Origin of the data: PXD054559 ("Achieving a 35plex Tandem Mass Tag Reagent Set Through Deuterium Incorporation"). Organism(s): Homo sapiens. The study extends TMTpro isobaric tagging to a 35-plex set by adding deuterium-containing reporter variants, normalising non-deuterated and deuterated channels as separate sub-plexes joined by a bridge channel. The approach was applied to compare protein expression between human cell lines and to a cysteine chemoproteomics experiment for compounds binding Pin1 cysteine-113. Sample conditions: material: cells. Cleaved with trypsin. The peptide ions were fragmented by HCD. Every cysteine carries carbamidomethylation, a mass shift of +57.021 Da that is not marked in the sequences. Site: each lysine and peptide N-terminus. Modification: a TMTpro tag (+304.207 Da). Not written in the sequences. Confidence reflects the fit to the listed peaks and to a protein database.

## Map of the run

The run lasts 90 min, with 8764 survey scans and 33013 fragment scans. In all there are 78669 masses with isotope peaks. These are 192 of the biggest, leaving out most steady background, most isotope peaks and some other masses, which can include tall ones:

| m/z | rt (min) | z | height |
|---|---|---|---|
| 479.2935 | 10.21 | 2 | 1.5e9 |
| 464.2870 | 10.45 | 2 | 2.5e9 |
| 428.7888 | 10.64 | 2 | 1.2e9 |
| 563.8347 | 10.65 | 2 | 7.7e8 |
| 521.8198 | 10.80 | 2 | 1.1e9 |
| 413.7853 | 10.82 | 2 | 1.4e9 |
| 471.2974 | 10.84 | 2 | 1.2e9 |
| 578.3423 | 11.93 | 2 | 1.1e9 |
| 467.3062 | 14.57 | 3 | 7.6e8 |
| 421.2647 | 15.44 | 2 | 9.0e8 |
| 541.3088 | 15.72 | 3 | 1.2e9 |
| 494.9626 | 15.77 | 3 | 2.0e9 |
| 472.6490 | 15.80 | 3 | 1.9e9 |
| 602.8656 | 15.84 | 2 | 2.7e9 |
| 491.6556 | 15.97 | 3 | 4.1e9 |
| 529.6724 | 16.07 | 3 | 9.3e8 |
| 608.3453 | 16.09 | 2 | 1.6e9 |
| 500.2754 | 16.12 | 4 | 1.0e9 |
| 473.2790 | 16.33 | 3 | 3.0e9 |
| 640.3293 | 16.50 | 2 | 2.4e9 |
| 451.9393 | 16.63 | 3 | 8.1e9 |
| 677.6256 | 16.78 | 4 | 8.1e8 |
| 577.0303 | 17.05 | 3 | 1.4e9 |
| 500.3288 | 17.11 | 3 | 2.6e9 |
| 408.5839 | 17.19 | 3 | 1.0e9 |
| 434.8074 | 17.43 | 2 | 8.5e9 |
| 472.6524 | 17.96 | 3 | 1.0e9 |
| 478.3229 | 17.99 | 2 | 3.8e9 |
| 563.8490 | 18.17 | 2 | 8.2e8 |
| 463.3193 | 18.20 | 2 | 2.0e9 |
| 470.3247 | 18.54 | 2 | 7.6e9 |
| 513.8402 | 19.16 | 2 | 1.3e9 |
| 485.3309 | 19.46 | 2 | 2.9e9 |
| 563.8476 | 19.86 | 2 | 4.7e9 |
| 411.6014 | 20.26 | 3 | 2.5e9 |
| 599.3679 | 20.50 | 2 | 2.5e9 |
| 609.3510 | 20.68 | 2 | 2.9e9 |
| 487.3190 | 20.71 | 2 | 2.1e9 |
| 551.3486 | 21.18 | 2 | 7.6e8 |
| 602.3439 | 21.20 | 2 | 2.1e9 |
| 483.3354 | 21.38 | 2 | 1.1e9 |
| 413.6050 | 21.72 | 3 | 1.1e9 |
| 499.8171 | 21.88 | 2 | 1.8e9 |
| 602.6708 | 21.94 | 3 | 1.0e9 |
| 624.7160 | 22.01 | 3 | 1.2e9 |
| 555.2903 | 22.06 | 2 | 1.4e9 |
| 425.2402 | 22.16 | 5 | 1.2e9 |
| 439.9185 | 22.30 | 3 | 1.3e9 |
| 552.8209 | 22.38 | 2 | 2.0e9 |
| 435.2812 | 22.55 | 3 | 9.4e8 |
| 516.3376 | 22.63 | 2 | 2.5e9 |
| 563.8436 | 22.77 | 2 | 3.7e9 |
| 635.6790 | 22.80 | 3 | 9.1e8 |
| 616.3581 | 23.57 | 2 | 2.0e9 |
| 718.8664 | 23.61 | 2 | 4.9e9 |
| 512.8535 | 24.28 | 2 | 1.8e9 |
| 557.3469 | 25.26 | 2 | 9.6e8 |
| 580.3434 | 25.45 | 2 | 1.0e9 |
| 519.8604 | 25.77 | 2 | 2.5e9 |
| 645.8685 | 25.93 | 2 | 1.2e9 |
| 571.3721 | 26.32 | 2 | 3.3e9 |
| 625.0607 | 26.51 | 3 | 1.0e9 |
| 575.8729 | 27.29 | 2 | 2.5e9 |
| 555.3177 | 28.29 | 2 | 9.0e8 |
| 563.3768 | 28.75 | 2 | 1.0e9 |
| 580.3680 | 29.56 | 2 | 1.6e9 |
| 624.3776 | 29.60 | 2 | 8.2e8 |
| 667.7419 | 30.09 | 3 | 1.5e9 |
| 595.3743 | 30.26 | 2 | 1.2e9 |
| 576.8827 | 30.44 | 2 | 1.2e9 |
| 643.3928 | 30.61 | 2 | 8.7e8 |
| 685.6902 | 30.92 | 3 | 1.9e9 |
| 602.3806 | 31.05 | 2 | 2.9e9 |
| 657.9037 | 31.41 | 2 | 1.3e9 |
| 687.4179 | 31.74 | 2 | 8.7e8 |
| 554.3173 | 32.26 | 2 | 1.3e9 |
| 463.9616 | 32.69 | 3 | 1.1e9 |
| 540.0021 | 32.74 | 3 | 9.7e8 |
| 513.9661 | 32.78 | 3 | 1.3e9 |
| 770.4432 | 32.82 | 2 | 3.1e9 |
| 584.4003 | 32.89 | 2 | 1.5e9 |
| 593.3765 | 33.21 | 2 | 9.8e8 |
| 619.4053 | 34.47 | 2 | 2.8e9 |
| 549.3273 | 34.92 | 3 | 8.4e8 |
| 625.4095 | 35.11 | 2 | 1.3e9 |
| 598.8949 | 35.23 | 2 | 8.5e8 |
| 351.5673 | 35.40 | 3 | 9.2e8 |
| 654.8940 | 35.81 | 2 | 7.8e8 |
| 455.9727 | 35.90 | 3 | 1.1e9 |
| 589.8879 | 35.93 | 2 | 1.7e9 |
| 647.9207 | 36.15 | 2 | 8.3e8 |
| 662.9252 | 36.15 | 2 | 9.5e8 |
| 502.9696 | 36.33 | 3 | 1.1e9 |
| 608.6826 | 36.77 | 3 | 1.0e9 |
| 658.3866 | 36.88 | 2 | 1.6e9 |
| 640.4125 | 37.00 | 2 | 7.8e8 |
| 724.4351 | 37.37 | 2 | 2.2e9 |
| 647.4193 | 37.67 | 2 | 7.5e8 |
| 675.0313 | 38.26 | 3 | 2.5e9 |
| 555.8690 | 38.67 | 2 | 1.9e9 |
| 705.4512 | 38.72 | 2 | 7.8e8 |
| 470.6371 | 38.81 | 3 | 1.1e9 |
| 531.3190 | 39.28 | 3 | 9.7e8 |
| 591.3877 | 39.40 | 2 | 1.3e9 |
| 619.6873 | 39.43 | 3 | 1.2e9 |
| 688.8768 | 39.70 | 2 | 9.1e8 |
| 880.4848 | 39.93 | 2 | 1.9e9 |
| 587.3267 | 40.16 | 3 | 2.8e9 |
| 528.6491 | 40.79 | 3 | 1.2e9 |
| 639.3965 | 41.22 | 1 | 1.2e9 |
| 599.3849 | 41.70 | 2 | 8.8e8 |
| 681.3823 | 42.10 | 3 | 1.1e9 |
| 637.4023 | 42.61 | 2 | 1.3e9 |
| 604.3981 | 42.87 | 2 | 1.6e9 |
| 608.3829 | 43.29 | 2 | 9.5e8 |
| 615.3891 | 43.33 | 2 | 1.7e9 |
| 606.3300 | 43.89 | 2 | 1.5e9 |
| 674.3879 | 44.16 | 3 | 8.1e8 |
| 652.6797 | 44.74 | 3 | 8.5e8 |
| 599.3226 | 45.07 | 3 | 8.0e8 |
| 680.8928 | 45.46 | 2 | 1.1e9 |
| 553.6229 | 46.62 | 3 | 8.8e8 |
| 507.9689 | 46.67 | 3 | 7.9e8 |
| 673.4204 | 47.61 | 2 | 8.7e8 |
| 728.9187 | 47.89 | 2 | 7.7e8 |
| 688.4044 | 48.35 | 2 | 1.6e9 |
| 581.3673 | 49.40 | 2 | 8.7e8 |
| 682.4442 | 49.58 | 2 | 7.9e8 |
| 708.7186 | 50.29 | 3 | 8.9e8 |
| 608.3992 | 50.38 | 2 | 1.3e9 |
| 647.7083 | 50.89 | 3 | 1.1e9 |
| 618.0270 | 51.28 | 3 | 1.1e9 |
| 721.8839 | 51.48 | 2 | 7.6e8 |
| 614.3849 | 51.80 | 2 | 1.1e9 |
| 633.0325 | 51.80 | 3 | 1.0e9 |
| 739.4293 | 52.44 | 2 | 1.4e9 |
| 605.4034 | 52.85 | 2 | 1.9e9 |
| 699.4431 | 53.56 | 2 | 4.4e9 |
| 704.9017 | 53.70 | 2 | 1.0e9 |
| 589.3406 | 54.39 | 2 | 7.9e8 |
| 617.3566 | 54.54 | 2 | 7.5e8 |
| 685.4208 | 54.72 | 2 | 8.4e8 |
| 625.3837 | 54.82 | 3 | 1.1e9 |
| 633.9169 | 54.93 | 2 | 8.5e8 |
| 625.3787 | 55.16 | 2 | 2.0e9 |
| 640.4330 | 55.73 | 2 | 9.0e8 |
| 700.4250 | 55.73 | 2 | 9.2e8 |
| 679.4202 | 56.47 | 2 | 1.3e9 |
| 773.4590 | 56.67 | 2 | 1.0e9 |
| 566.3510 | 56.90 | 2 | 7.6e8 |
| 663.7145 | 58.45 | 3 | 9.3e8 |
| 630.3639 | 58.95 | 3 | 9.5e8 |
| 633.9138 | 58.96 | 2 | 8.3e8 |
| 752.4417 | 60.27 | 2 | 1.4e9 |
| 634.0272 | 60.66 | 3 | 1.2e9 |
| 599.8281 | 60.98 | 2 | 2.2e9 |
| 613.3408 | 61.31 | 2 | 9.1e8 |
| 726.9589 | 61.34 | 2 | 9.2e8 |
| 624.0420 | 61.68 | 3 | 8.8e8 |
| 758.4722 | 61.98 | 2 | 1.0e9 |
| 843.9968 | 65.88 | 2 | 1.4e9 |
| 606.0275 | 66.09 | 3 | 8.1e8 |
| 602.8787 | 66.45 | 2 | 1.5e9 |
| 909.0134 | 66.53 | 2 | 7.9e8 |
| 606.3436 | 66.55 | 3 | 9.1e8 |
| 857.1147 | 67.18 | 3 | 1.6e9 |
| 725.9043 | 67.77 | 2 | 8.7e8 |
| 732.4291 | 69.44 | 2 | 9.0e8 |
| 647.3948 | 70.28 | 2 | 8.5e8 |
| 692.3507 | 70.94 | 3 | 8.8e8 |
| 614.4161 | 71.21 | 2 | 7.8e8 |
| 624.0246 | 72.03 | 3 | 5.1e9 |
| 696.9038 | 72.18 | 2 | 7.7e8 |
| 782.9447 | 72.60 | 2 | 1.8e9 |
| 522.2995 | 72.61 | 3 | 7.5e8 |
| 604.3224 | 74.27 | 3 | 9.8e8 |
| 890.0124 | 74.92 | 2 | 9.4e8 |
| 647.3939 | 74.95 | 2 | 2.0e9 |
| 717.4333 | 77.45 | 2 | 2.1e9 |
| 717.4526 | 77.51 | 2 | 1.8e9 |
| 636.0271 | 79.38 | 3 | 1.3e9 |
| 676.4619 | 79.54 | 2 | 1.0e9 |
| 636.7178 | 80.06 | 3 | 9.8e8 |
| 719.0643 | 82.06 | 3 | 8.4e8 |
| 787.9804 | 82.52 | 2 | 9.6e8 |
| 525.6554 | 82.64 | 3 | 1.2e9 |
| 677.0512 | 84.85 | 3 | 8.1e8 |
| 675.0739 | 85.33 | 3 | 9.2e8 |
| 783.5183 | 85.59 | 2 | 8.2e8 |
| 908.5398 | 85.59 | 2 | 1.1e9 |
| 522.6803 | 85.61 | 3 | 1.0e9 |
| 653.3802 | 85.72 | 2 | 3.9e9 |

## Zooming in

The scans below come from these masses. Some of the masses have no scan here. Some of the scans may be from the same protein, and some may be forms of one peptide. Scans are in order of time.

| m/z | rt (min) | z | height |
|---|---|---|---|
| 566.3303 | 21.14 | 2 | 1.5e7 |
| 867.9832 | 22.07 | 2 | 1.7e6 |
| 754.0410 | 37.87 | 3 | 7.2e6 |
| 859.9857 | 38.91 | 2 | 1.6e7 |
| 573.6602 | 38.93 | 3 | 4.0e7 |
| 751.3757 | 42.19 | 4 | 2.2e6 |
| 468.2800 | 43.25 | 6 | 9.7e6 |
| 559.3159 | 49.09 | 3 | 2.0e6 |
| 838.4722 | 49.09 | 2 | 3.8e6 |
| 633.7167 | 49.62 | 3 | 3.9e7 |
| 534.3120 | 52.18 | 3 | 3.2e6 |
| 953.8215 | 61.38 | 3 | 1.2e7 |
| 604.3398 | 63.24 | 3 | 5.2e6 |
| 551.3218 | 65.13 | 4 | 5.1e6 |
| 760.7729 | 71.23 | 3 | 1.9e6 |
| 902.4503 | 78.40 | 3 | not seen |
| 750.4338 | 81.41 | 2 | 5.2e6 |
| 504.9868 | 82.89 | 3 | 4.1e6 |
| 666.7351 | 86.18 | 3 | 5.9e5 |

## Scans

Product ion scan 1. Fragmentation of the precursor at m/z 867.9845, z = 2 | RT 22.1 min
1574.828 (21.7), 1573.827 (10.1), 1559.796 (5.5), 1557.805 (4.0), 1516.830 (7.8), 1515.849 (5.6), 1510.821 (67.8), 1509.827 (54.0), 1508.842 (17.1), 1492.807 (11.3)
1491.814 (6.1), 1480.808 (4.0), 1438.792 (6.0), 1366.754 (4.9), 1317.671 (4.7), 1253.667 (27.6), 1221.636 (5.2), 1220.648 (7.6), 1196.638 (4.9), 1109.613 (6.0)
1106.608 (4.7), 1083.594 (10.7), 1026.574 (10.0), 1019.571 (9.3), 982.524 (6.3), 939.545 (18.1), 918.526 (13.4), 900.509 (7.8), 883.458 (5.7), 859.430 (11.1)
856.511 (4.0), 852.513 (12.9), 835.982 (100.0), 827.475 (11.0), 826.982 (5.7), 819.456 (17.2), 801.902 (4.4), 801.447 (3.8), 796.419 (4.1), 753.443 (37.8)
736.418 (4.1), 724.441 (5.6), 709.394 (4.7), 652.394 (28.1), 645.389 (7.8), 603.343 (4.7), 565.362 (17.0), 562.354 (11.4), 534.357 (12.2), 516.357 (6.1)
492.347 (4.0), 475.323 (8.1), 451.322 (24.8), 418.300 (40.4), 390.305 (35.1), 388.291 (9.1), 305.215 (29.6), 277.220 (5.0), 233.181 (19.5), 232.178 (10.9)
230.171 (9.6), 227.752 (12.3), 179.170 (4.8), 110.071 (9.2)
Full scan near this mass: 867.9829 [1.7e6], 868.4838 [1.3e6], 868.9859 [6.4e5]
Match: IGSM[+15.9949]SSVTSNK (very strong)
Protein: Protein ITPRID2 (ITPRID2, P28290)
Identified fragments: 451.322 [y(1) +K], 565.362 [y(2) +N], 652.394 [y(3) +S], 753.443 [y(4) +T], 852.513 [y(5) +V], 939.545 [y(6) +S], 1026.574 [y(7) +S], 1317.671 [y(10) +GSM[+15.9949]], 418.300 [b(1) +I], 475.323 [b(2) +G], 562.354 [b(3) +S], 709.394 [b(4) +M[+15.9949]], 796.419 [b(5) +S], 883.458 [b(6) +S], 982.524 [b(7) +V], 736.418 [y(4)-NH3], 1109.613 [y(8)-CH4SO], 1253.667 [y(10)-CH4SO], 645.389 [b(4)-CH4SO], 819.456 [b(6)-CH4SO], 918.526 [b(7)-CH4SO], 1019.571 [b(8)-CH4SO], 1106.608 [b(9)-CH4SO], 1220.648 [b(10)-CH4SO], 390.305 [a(1)], 534.357 [a(3)], 835.982 [p-CH4SO++], 305.215 [whole tag]

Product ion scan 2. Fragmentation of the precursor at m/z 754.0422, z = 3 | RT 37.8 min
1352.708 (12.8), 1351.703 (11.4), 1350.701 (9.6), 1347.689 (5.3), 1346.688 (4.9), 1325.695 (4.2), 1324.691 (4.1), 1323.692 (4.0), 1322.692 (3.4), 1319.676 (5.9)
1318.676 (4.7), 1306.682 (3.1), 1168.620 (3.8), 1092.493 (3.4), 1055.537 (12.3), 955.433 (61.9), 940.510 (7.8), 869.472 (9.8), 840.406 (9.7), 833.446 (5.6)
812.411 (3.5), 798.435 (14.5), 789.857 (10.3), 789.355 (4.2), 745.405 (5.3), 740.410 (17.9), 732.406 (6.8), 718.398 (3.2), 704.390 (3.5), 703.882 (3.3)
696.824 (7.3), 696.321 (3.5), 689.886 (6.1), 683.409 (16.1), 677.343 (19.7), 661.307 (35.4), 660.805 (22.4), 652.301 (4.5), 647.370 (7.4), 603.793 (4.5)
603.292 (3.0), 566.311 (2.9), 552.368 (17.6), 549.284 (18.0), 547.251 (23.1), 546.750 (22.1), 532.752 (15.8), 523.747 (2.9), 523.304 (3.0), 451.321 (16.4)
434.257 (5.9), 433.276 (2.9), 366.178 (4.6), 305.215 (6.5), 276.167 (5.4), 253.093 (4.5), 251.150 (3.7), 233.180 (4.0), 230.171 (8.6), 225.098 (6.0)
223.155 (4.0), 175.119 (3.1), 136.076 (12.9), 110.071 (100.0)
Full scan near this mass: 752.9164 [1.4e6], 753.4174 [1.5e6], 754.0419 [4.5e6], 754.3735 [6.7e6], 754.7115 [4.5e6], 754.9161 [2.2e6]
Match: EDQYDHLDAADMTK (very strong)
Protein: Heat shock 70 kDa protein 4 (HSPA4, P34932)
Identified fragments: 451.321 [y(1) +K], 552.368 [y(2) +T], 683.409 [y(3) +M], 798.435 [y(4) +D], 869.472 [y(5) +A], 940.510 [y(6) +A], 1055.537 [y(7) +D], 1168.620 [y(8) +L], 434.257 [b(1) +E], 549.284 [b(2) +D], 677.343 [b(3) +Q], 840.406 [b(4) +Y], 955.433 [b(5) +D], 1092.493 [b(6) +H], 546.750 [b(6)++], 603.292 [b(7)++ +L], 660.805 [b(8)++ +D], 696.321 [b(9)++ +A], 789.355 [b(11)++ +AD], 812.411 [a(4)], 223.155 [internal HL-CO], 225.098 [internal DH-CO], 251.150 [internal HL], 253.093 [internal DH], 366.178 [internal DHL], 110.071 [imm. H], 136.076 [imm. Y], 305.215 [whole tag], 547.251 [b(6)++ M+1], 661.307 [b(8)++ M+1]

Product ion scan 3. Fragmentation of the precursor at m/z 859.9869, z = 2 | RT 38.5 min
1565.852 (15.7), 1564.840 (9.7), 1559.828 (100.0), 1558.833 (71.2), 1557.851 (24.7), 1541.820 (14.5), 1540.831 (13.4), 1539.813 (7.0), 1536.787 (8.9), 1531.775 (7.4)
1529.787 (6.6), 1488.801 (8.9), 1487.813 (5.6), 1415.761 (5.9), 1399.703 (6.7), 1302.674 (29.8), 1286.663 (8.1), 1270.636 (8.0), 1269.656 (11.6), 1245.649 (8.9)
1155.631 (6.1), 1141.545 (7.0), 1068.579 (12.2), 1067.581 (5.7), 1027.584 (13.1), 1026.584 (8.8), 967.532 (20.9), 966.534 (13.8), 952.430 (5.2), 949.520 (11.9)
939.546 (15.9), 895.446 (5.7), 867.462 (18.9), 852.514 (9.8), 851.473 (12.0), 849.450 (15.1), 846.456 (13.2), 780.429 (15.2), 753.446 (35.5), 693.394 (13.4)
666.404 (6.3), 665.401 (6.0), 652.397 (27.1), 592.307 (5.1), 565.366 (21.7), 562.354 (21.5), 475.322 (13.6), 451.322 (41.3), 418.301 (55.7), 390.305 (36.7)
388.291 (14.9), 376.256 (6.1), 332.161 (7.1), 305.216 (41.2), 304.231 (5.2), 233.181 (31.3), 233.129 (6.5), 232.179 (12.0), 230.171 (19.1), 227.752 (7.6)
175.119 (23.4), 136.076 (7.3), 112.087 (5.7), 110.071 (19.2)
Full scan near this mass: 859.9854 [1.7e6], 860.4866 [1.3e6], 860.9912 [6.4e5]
Against scan 1, the neutral mass is about 16.00 Da lighter. The peaks in common include that scan's b(3), y(1), y(2), y(3), y(4), y(5), y(6) and y(7). Moved by the same mass: that scan's b(4) to 693.394, b(5) to 780.429, b(6) to 867.462, b(7) to 966.534.
Match: IGSMSSVTSNK (very strong)
Protein: Protein ITPRID2 (ITPRID2, P28290)
Identified fragments: 451.322 [y(1) +K], 565.366 [y(2) +N], 652.397 [y(3) +S], 753.446 [y(4) +T], 852.514 [y(5) +V], 939.546 [y(6) +S], 1026.584 [y(7) +S], 418.301 [b(1) +I], 475.322 [b(2) +G], 562.354 [b(3) +S], 693.394 [b(4) +M], 780.429 [b(5) +S], 867.462 [b(6) +S], 966.534 [b(7) +V], 1067.581 [b(8) +T], 849.450 [b(6)-H2O], 390.305 [a(1)], 665.401 [a(4)], 851.473 [p-NH3++], 305.216 [whole tag]

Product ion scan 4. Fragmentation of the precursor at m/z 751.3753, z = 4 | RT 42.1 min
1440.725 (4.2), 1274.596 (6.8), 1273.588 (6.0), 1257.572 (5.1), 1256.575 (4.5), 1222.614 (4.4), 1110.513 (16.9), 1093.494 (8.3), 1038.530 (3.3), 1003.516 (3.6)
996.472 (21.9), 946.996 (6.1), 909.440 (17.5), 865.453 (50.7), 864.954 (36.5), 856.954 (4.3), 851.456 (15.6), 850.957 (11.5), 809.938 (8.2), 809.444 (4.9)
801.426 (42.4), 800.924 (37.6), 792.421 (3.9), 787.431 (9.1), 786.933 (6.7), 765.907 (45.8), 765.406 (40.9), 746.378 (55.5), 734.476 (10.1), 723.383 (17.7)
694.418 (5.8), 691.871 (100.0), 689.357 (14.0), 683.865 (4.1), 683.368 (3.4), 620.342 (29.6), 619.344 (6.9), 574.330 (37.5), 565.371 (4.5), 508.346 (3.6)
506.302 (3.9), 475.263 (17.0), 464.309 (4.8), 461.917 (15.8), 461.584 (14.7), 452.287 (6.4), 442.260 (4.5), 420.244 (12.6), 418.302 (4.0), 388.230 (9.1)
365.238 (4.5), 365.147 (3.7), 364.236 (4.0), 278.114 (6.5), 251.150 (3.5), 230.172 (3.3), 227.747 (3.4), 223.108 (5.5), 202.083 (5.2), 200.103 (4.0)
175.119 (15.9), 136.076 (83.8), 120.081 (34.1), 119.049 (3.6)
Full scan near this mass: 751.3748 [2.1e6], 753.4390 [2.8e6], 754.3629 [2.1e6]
Match: N[+0.9840]GLHRPVSTDFAQYNSYGDVSGGVR via the M+1 peak (strong)
Protein: Actin-binding LIM protein 1 (ABLIM1, O14639)
Identified fragments: 175.119 [y(1) +R], 388.230 [y(4) +GGV], 475.263 [y(5) +S], 574.330 [y(6) +V], 689.357 [y(7) +D], 746.378 [y(8) +G], 909.440 [y(9) +Y], 996.472 [y(10) +S], 1110.513 [y(11) +N], 1273.588 [y(12) +Y], 420.244 [b(1) +N[+0.9840]], 442.260 [b(5)++], 691.871 [b(10)++], 461.584 [b(10)+++], 765.406 [b(11)++ +F], 800.924 [b(12)++ +A], 864.954 [b(13)++ +Q], 1003.516 [b(15)++ +YN], 1093.494 [y(11)-NH3], 200.103 [internal AQ], 202.083 [internal NS], 251.150 [internal LH], 278.114 [internal YN], 365.147 [internal YNS], 120.081 [imm. F], 136.076 [imm. Y], 461.917 [b(10)+++ M+1], 765.907 [b(11)++ M+1], 801.426 [b(12)++ M+1], 865.453 [b(13)++ M+1], 1274.596 [y(12) M+1]

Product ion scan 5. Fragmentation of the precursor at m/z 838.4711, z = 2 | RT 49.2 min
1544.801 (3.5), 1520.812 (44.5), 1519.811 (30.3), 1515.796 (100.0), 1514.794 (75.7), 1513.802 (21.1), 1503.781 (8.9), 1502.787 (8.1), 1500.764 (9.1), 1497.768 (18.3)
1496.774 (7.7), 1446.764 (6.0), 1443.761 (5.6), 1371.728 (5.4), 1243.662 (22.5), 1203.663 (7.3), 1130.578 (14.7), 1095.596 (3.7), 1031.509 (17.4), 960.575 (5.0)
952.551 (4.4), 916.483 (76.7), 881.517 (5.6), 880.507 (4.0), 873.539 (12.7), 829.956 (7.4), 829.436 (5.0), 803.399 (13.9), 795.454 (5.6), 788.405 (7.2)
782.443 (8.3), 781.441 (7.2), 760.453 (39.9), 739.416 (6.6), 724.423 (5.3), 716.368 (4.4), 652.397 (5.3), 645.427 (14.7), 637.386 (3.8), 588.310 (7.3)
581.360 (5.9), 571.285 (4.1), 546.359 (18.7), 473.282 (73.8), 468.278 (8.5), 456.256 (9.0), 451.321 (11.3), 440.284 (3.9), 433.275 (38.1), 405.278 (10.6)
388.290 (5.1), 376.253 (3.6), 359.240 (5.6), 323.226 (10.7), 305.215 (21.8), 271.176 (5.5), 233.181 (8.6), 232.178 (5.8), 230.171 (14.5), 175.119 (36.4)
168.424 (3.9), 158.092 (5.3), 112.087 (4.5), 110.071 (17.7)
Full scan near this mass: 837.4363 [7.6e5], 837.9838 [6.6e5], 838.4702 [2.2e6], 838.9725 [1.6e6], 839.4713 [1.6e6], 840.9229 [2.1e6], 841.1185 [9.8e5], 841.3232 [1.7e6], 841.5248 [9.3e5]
Match: QLVDISQDNALR (very strong)
Protein: SH3 domain-binding glutamic acid-rich-like protein 3 (SH3BGRL3, Q9H299)
Identified fragments: 175.119 [y(1) +R], 359.240 [y(3) +AL], 473.282 [y(4) +N], 588.310 [y(5) +D], 716.368 [y(6) +Q], 803.399 [y(7) +S], 916.483 [y(8) +I], 1031.509 [y(9) +D], 1130.578 [y(10) +V], 1243.662 [y(11) +L], 433.275 [b(1) +Q], 546.359 [b(2) +L], 645.427 [b(3) +V], 760.453 [b(4) +D], 873.539 [b(5) +I], 960.575 [b(6) +S], 1203.663 [b(8) +QD], 158.092 [y(1)-NH3], 271.176 [y(2)-NH3], 456.256 [y(4)-NH3], 571.285 [y(5)-NH3], 405.278 [a(1)], 829.956 [p-NH3++], 112.087 [imm. R-NH3], 305.215 [whole tag]

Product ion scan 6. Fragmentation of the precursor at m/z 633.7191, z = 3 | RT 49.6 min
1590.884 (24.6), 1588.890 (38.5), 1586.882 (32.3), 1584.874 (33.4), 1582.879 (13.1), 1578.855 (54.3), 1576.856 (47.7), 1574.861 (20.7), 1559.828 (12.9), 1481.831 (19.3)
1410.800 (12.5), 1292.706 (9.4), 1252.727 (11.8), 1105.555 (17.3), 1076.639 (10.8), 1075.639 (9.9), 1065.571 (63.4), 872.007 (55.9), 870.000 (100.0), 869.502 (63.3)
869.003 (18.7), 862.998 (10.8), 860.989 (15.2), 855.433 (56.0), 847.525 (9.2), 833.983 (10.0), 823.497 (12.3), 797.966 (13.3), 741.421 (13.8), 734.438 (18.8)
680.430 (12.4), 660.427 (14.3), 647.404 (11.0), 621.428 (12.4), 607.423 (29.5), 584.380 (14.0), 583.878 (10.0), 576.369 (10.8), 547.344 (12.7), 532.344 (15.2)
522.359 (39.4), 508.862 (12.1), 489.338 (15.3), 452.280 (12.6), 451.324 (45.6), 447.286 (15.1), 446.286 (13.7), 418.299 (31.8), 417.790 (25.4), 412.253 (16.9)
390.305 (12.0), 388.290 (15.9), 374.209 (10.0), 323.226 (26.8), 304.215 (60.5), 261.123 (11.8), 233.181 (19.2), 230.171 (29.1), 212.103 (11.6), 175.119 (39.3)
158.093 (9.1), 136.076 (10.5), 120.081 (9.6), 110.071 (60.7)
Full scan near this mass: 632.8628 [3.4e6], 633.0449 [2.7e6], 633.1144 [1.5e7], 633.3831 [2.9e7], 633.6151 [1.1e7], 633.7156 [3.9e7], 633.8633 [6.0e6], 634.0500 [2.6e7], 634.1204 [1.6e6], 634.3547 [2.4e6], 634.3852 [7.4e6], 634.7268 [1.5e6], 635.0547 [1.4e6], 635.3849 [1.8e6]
Match: LASASLLDTDKR via the M+1 peak (strong)
Protein: Protein AATF (AATF, Q9NY61)
Identified fragments: 175.119 [y(1) +R], 607.423 [y(2) +K], 304.215 [y(2)++], 823.497 [y(4) +TD], 412.253 [y(4)++], 418.299 [b(1) +L], 489.338 [b(2) +A], 576.369 [b(3) +S], 647.404 [b(4) +A], 734.438 [b(5) +S], 847.525 [b(6) +L], 1075.639 [b(8) +LD], 158.093 [y(1)-NH3], 390.305 [a(1)], 1076.639 [b(8) M+1]

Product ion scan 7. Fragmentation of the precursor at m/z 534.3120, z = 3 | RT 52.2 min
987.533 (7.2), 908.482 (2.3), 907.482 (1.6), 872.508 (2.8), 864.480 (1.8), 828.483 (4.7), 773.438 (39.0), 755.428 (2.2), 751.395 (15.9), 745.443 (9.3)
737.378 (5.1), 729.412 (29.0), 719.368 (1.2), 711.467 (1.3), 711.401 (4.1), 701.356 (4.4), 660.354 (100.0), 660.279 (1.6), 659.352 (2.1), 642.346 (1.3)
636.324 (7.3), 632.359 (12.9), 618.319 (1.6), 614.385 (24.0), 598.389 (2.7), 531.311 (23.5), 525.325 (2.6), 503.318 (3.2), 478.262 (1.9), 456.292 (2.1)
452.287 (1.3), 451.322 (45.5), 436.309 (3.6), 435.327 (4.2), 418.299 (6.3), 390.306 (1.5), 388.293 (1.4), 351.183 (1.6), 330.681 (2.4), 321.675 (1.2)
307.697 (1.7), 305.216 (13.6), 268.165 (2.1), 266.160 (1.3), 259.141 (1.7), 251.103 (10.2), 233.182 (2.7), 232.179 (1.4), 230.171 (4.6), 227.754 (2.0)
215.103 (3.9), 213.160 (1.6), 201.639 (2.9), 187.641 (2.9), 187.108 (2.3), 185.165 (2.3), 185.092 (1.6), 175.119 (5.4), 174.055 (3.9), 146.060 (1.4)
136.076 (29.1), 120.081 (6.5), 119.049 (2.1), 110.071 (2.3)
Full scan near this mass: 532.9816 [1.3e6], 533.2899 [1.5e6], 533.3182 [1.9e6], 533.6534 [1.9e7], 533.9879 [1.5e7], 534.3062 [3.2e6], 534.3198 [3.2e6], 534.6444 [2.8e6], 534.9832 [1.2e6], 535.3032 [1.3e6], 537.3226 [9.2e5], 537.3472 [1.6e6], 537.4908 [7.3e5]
Match: PEELVDYK (strong)
Protein: Nucleoside diphosphate kinase B (NME2, P22392) (or a close relative)
Identified fragments: 451.322 [y(1) +K], 614.385 [y(2) +Y], 307.697 [y(2)++], 729.412 [y(3) +D], 828.483 [y(4) +V], 531.311 [b(2) +PE], 660.354 [b(3) +E], 773.438 [b(4) +L], 872.508 [b(5) +V], 987.533 [b(6) +D], 711.401 [y(3)-H2O], 642.346 [b(3)-H2O], 755.428 [b(4)-H2O], 503.318 [a(2)], 632.359 [a(3)], 745.443 [a(4)], 185.165 [internal LV-CO], 187.108 [internal VD-CO], 213.160 [internal LV], 215.103 [internal VD], 136.076 [imm. Y], 305.216 [whole tag]

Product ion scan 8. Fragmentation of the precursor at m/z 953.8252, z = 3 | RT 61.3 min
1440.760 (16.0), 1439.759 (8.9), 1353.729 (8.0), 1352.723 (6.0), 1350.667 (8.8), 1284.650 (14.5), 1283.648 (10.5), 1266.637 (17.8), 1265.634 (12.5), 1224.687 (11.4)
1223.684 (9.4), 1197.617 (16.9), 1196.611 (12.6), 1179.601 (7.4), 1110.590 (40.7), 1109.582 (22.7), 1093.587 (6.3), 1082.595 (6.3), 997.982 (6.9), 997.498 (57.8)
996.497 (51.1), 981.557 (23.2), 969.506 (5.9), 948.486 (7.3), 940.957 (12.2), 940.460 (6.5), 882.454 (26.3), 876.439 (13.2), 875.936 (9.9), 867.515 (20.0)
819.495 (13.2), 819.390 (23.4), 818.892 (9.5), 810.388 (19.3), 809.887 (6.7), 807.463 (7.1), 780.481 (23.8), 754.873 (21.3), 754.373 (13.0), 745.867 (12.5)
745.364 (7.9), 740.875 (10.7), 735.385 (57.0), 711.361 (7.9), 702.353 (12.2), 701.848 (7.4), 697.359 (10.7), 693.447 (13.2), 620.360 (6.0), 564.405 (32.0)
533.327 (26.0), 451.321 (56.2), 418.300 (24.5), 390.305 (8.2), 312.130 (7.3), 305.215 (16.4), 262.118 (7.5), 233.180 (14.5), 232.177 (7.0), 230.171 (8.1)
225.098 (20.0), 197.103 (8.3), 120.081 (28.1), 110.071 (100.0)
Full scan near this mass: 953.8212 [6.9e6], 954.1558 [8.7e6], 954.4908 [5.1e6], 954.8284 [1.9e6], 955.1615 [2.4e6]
Match: LDSDFNISSHSELENSSELK (very strong)
Protein: Protein ITPRID2 (ITPRID2, P28290)
Identified fragments: 451.321 [y(1) +K], 564.405 [y(2) +L], 693.447 [y(3) +E], 780.481 [y(4) +S], 867.515 [y(5) +S], 981.557 [y(6) +N], 1110.590 [y(7) +E], 1223.684 [y(8) +L], 1352.723 [y(9) +E], 1439.759 [y(10) +S], 418.300 [b(1) +L], 533.327 [b(2) +D], 620.360 [b(3) +S], 735.385 [b(4) +D], 882.454 [b(5) +F], 996.497 [b(6) +N], 1109.582 [b(7) +I], 1196.611 [b(8) +S], 1283.648 [b(9) +S], 754.373 [b(11)++ +HS], 818.892 [b(12)++ +E], 1265.634 [b(9)-H2O], 701.848 [b(10)-H2O++], 745.364 [b(11)-H2O++], 745.867 [b(11)-NH3++], 809.887 [b(12)-H2O++], 810.388 [b(12)-NH3++], 390.305 [a(1)], 197.103 [internal SH-CO], 225.098 [internal SH], 262.118 [internal FN], 312.130 [internal SSH], 110.071 [imm. H], 120.081 [imm. F], 305.215 [whole tag], 702.353 [b(10)-H2O++ M+1], 754.873 [b(11)++ M+1], 997.498 [b(6) M+1], 1197.617 [b(8) M+1], 1224.687 [y(8) M+1], 1266.637 [b(9)-H2O M+1], 1284.650 [b(9) M+1], 1353.729 [y(9) M+1]

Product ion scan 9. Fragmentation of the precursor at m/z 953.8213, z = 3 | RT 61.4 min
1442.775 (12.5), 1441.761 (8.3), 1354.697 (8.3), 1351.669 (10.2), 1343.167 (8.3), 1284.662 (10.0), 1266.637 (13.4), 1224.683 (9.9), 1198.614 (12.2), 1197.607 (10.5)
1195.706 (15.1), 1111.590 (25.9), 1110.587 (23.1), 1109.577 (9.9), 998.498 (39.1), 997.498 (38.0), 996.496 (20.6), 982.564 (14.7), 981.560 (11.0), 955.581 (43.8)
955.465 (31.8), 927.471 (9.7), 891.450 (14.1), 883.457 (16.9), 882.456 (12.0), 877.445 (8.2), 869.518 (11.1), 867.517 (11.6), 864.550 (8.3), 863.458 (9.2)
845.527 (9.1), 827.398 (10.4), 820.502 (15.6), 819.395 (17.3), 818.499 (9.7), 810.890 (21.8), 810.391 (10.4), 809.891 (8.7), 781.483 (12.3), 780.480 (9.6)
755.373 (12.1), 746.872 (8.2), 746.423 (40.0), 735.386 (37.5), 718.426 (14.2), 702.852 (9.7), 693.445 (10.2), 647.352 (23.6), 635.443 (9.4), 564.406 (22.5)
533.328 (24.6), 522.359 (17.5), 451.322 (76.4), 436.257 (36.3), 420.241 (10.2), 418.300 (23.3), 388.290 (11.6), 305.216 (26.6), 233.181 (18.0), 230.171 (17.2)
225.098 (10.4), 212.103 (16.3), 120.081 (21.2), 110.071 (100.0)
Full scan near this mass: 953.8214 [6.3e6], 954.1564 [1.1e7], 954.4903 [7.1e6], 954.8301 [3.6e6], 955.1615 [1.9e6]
The same precursor as scan 8 and at about the same time. Recurring here: scan 8's b(6), b(7), y(1), y(2), y(3), y(4), y(5) and y(6).
Match: LDSDFNISSHSELENSSELK (very strong)
Protein: Protein ITPRID2 (ITPRID2, P28290)
Identified fragments: 451.322 [y(1) +K], 564.406 [y(2) +L], 693.445 [y(3) +E], 780.480 [y(4) +S], 867.517 [y(5) +S], 981.560 [y(6) +N], 418.300 [b(1) +L], 533.328 [b(2) +D], 735.386 [b(4) +SD], 882.456 [b(5) +F], 996.496 [b(6) +N], 1109.577 [b(7) +I], 809.891 [b(12)-H2O++], 110.071 [imm. H], 120.081 [imm. F], 305.216 [whole tag], 810.391 [b(12)-H2O++ M+1]

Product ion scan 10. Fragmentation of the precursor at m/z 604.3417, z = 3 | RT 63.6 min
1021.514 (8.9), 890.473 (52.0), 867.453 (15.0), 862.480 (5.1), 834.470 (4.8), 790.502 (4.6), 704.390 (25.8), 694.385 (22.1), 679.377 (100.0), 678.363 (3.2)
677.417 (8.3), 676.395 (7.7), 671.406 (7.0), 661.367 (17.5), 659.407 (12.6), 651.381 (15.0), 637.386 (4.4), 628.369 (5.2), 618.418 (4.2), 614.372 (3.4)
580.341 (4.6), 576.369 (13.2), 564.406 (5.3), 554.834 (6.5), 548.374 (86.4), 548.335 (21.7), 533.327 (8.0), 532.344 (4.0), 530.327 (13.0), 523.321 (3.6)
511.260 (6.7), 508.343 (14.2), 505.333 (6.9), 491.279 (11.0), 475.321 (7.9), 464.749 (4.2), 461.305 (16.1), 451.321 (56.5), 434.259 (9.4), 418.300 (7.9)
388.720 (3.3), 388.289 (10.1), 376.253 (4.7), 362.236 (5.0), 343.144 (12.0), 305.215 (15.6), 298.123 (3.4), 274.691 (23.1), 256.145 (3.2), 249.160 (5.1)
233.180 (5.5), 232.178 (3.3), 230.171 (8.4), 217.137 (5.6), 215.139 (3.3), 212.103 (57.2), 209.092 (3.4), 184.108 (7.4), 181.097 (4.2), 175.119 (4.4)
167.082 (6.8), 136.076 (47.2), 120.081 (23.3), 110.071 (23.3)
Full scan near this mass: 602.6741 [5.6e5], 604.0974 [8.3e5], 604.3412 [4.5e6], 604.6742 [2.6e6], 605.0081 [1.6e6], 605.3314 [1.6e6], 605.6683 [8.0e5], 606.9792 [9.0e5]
Match: GVSMPNMLEPK (very strong)
Protein: Actin-binding LIM protein 1 (ABLIM1, O14639)
Identified fragments: 451.321 [y(1) +K], 548.374 [y(2) +P], 274.691 [y(2)++], 677.417 [y(3) +E], 790.502 [y(4) +L], 362.236 [b(1) +G], 461.305 [b(2) +V], 548.335 [b(3) +S], 679.377 [b(4) +M], 890.473 [b(6) +PN], 1021.514 [b(7) +M], 659.407 [y(3)-H2O], 530.327 [b(3)-H2O], 661.367 [b(4)-H2O], 651.381 [a(4)], 862.480 [a(6)], 184.108 [internal PN-CO], 212.103 [internal PN], 343.144 [internal MPN], 305.215 [whole tag]
Probably mixed in: FAGNPWYYGK [z=3] - 508.343 [y(2)], 523.321 [b(2)], 580.341 [b(3)], 671.406 [y(3)], 694.385 [b(4)], 834.470 [y(4)]

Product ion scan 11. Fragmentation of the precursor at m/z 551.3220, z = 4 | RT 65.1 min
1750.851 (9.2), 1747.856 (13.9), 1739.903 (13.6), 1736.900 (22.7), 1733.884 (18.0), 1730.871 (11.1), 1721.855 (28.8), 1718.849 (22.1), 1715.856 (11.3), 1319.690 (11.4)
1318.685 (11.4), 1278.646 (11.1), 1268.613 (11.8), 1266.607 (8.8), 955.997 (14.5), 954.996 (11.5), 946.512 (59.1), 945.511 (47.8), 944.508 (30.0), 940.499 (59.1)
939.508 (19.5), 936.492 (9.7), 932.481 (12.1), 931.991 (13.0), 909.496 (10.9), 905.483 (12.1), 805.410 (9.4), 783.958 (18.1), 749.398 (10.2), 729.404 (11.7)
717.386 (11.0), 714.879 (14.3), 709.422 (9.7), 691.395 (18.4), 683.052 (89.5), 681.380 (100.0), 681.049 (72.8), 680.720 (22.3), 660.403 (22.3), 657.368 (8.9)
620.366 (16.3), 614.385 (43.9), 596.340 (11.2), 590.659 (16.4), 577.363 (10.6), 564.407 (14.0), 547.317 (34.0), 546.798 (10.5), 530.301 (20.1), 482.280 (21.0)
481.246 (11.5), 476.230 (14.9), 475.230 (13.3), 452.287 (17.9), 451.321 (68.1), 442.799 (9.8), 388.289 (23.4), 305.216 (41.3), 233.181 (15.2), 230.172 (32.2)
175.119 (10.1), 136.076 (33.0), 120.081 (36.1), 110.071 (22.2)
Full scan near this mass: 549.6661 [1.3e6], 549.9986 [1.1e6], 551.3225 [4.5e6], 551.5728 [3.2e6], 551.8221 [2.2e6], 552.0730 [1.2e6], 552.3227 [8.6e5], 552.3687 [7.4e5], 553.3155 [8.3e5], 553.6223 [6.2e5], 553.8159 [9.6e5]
Match: FKPEELVDYK, carrying a sodium ion in place of a proton (+21.982 Da) at an undetermined site (strong)
Protein: Nucleoside diphosphate kinase B (NME2, P22392) (or a close relative)
Identified fragments: 451.321 [y(1) +K], 614.385 [y(2) +Y], 482.280 [y(5)++ +LVD[+21.9819]], 546.798 [y(6)++ +E], 1318.685 [y(8) +PE], 452.287 [b(1) +F], 442.799 [b(2)++ +K], 620.366 [b(5)++ +PEE], 946.512 [y(5)-NH3], 120.081 [imm. F], 136.076 [imm. Y], 305.216 [whole tag], 1319.690 [y(8) M+1]

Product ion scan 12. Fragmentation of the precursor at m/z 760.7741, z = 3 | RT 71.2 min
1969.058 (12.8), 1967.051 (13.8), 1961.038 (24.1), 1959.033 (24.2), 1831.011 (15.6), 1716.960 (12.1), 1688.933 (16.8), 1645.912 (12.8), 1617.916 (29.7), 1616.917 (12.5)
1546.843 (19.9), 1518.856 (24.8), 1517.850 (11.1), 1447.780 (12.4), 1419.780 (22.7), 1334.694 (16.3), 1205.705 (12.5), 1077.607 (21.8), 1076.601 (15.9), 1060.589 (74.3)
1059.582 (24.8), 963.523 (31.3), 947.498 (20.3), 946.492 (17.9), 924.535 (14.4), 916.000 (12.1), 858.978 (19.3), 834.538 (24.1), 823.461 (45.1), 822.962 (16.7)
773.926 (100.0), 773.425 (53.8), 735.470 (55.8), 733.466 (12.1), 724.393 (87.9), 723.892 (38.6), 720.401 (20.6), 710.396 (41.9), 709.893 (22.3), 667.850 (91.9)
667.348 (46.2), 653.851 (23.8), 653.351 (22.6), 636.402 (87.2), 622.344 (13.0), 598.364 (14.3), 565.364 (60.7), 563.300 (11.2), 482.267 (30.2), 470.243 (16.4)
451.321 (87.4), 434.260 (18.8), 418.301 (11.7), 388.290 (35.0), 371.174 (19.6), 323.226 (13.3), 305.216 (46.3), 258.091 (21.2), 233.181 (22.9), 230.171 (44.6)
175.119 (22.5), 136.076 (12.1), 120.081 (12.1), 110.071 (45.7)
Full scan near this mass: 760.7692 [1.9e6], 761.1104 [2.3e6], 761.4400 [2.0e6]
Match: EFRPEIPCIVVANK (very strong)
Protein: Rab-like protein 2A (RABL2A, Q9UBK7) (or a close relative)
Identified fragments: 451.321 [y(1) +K], 565.364 [y(2) +N], 636.402 [y(3) +A], 735.470 [y(4) +V], 834.538 [y(5) +V], 434.260 [b(1) +E], 963.523 [b(5)], 482.267 [b(5)++], 1076.601 [b(6) +I], 667.348 [b(8)++ +PC], 723.892 [b(9)++ +I], 773.425 [b(10)++ +V], 822.962 [b(11)++ +V], 720.401 [b(3)-NH3], 946.492 [b(5)-NH3], 1059.582 [b(6)-NH3], 371.174 [internal IPC], 470.243 [internal PCIV], 120.081 [imm. F], 305.216 [whole tag], 773.926 [b(10)++ M+1], 947.498 [b(5)-NH3 M+1]

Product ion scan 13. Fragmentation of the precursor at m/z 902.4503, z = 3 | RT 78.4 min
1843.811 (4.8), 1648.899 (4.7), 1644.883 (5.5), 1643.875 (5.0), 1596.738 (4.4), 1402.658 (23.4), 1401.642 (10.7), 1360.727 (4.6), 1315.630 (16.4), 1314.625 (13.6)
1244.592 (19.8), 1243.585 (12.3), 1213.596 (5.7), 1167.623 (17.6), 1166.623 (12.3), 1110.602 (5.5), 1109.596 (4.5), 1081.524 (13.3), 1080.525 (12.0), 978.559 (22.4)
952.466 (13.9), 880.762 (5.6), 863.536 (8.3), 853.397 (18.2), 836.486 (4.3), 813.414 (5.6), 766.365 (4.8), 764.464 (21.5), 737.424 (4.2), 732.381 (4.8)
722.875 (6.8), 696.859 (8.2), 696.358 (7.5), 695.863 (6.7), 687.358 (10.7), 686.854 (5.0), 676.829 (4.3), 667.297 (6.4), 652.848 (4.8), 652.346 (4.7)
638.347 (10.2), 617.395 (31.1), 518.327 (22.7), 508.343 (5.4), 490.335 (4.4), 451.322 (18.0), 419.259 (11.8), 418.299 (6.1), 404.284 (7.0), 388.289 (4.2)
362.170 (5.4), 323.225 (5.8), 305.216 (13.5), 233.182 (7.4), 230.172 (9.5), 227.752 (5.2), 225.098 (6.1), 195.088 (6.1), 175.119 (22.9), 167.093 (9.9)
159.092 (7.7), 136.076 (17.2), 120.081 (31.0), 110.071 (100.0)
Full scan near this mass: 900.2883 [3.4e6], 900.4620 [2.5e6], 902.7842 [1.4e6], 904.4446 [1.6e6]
Match: NVVFVDMGHSAYQVSVCAFNR via the M+1 peak (strong)
Protein: Heat shock 70 kDa protein 4 (HSPA4, P34932)
Identified fragments: 175.119 [y(1) +R], 667.297 [y(5)], 766.365 [y(6) +V], 853.397 [y(7) +S], 952.466 [y(8) +V], 1080.525 [y(9) +Q], 1243.585 [y(10) +Y], 1314.625 [y(11) +A], 1401.642 [y(12) +S], 419.259 [b(1) +N], 518.327 [b(2) +V], 617.395 [b(3) +V], 764.464 [b(4) +F], 863.536 [b(5) +V], 978.559 [b(6) +D], 1109.596 [b(7) +M], 1166.623 [b(8) +G], 652.346 [b(9)++ +H], 695.863 [b(10)++ +S], 686.854 [b(10)-H2O++], 490.335 [a(2)], 167.093 [internal GH-CO], 195.088 [internal GH], 225.098 [internal HS], 362.170 [internal FVD], 110.071 [imm. H], 120.081 [imm. F], 136.076 [imm. Y], 305.216 [whole tag], 652.848 [b(9)++ M+1], 687.358 [b(10)-H2O++ M+1], 1081.524 [y(9) M+1], 1110.602 [b(7) M+1], 1167.623 [b(8) M+1], 1244.592 [y(10) M+1], 1315.630 [y(11) M+1], 1402.658 [y(12) M+1]

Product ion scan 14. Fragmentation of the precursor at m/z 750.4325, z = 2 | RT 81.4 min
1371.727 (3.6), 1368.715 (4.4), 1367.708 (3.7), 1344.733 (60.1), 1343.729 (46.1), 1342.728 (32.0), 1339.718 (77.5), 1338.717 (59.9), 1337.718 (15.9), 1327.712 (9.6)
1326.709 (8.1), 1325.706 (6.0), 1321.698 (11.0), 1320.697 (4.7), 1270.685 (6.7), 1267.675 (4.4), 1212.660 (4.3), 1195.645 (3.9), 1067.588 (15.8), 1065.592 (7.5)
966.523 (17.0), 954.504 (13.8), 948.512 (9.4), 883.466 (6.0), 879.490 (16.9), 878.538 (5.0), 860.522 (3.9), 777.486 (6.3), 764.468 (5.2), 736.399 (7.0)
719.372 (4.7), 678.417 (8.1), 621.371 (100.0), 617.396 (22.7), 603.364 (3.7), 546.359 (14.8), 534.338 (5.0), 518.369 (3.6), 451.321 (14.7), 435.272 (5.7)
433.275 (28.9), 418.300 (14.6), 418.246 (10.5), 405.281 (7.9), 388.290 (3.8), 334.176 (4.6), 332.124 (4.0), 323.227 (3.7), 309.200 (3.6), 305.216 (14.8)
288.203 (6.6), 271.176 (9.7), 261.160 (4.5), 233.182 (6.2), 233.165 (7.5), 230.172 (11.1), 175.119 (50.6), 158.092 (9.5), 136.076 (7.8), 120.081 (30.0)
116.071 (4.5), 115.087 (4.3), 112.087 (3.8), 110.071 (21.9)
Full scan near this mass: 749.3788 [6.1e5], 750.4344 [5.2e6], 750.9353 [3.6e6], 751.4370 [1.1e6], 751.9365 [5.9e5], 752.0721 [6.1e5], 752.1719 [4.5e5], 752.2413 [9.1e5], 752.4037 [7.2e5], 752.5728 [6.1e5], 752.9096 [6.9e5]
Match: QLAFDSVFLR (very strong)
Protein: Conserved oligomeric Golgi complex subunit 7 (COG7, P83436)
Identified fragments: 175.119 [y(1) +R], 288.203 [y(2) +L], 435.272 [y(3) +F], 534.338 [y(4) +V], 621.371 [y(5) +S], 736.399 [y(6) +D], 883.466 [y(7) +F], 954.504 [y(8) +A], 1067.588 [y(9) +L], 433.275 [b(1) +Q], 546.359 [b(2) +L], 617.396 [b(3) +A], 764.468 [b(4) +F], 879.490 [b(5) +D], 966.523 [b(6) +S], 1065.592 [b(7) +V], 1212.660 [b(8) +F], 158.092 [y(1)-NH3], 271.176 [y(2)-NH3], 418.246 [y(3)-NH3], 603.364 [y(5)-H2O], 719.372 [y(6)-NH3], 948.512 [b(6)-H2O], 405.281 [a(1)], 233.165 [internal FL-CO], 261.160 [internal FL], 334.176 [internal SVF], 112.087 [imm. R-NH3], 120.081 [imm. F], 305.216 [whole tag]

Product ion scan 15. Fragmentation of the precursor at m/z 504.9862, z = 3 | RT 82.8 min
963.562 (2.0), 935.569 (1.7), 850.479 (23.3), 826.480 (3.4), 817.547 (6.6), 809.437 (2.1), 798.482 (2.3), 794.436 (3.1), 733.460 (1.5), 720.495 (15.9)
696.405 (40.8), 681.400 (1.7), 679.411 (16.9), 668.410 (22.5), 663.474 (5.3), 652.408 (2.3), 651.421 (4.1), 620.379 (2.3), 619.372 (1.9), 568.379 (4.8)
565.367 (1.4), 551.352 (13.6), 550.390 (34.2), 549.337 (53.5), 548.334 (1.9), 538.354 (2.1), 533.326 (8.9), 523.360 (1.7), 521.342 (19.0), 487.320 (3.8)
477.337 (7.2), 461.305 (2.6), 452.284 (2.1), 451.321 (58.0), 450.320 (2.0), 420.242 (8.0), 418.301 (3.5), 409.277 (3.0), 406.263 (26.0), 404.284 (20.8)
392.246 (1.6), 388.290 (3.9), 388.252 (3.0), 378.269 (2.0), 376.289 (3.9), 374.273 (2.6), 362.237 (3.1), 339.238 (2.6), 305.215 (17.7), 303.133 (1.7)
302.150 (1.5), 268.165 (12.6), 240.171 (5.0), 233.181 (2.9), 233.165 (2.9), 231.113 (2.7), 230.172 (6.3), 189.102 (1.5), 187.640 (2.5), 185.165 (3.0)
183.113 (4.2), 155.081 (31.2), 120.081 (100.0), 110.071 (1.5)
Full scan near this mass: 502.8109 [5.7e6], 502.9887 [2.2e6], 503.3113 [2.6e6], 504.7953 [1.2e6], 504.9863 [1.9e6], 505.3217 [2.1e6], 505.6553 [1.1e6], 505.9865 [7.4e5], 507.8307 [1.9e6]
Match: PFFPGLVK (very strong)
Protein: Nucleoside diphosphate kinase B (NME2, P22392) (or a close relative)
Identified fragments: 451.321 [y(1) +K], 550.390 [y(2) +V], 663.474 [y(3) +L], 720.495 [y(4) +G], 817.547 [y(5) +P], 409.277 [y(5)++], 549.337 [b(2) +PF], 696.405 [b(3) +F], 850.479 [b(5) +PG], 963.562 [b(6) +L], 374.273 [a(1)], 521.342 [a(2)], 668.410 [a(3)], 935.569 [a(6)], 155.081 [internal PG], 268.165 [internal PGL], 302.150 [internal FPG], 120.081 [imm. F], 305.215 [whole tag]

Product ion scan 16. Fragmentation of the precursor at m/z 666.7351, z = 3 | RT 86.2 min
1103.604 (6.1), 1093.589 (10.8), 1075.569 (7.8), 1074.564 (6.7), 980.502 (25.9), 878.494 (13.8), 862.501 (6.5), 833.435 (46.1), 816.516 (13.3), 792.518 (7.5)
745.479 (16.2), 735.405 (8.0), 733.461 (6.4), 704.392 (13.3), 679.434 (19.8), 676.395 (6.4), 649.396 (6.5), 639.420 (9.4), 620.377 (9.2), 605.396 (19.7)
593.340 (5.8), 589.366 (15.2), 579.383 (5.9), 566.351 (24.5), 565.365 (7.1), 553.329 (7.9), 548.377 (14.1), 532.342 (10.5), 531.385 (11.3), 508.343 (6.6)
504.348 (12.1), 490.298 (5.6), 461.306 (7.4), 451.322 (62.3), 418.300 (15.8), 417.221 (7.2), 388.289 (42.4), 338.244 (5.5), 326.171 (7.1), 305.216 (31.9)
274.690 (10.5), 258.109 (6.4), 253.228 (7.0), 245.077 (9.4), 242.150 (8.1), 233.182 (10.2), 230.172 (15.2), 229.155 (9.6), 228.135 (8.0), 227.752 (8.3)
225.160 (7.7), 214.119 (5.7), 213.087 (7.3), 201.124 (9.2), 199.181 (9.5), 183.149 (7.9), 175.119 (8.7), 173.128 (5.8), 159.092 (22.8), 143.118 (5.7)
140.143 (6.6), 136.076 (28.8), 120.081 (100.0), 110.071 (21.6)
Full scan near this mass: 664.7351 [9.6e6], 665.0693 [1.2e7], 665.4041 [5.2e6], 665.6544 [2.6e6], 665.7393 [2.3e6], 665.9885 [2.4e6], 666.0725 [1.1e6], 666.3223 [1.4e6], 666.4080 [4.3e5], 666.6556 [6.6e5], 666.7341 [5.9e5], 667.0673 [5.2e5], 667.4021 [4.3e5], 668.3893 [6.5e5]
Match: NAVDEFLLLLDK (very strong)
Protein: Mucosa-associated lymphoid tissue lymphoma translocation protein 1 (MALT1, Q9UDY8)
Identified fragments: 451.322 [y(1) +K], 566.351 [y(2) +D], 679.434 [y(3) +L], 792.518 [y(4) +L], 490.298 [b(2) +NA], 589.366 [b(3) +V], 704.392 [b(4) +D], 833.435 [b(5) +E], 980.502 [b(6) +F], 1093.589 [b(7) +L], 1075.569 [b(7)-H2O], 676.395 [a(4)], 120.081 [imm. F], 305.216 [whole tag]

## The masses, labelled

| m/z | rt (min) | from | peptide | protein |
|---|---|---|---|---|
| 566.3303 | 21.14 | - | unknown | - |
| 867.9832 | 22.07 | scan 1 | IGSM[+15.9949]SSVTSNK | ITPRID2 |
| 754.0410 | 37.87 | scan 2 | EDQYDHLDAADMTK | HSPA4 |
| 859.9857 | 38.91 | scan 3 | IGSMSSVTSNK | ITPRID2 |
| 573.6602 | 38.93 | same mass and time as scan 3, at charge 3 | IGSMSSVTSNK | ITPRID2 |
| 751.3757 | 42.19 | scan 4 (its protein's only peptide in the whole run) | N[+0.9840]GLHRPVSTDFAQYNSYGDVSGGVR via the M+1 peak | ABLIM1 (rests on one peptide) |
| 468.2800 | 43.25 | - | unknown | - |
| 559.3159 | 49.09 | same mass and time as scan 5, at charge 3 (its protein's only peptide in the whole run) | QLVDISQDNALR | SH3BGRL3 (rests on one peptide) |
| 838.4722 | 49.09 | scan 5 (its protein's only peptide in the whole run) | QLVDISQDNALR | SH3BGRL3 (rests on one peptide) |
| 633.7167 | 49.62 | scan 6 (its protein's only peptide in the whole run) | LASASLLDTDKR via the M+1 peak | AATF (rests on one peptide) |
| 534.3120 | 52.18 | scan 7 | PEELVDYK | NME2 (or a close relative) |
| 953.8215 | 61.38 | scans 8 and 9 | LDSDFNISSHSELENSSELK | ITPRID2 |
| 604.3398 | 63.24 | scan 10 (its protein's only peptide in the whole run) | GVSMPNMLEPK | ABLIM1 (rests on one peptide) |
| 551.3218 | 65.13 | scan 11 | FKPEELVDYK with a sodium ion in place of a proton (+21.982 Da); the site is not settled | NME2 (or a close relative) |
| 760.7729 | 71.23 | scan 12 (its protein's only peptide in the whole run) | EFRPEIPCIVVANK | RABL2A (or a close relative) (rests on one peptide) |
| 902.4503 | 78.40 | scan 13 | NVVFVDMGHSAYQVSVCAFNR via the M+1 peak | HSPA4 |
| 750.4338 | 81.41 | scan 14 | QLAFDSVFLR | COG7 |
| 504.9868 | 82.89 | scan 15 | PFFPGLVK | NME2 (or a close relative) |
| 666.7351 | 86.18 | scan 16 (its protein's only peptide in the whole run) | NAVDEFLLLLDK | MALT1 (rests on one peptide) |

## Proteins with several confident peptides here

- Scans 1, 3, 8 and 9: 2 peptides of Protein ITPRID2 (ITPRID2, P28290). These scans cover residues 268-278 and 417-436 of its 1259 residues.
- Scans 2 and 13: 2 peptides of Heat shock 70 kDa protein 4 (HSPA4, P34932). These scans cover residues 197-217 and 720-733 of its 840 residues.
- Scans 4 and 10: 2 peptides of Actin-binding LIM protein 1 (ABLIM1, O14639). These scans cover residues 662-686 and 704-714 of its 778 residues.
- Scans 7, 11 and 15: 3 peptides of Nucleoside diphosphate kinase B (NME2, P22392). These scans cover residues 59-66 and 134-143 of its 152 residues. Each could also come from a close relative.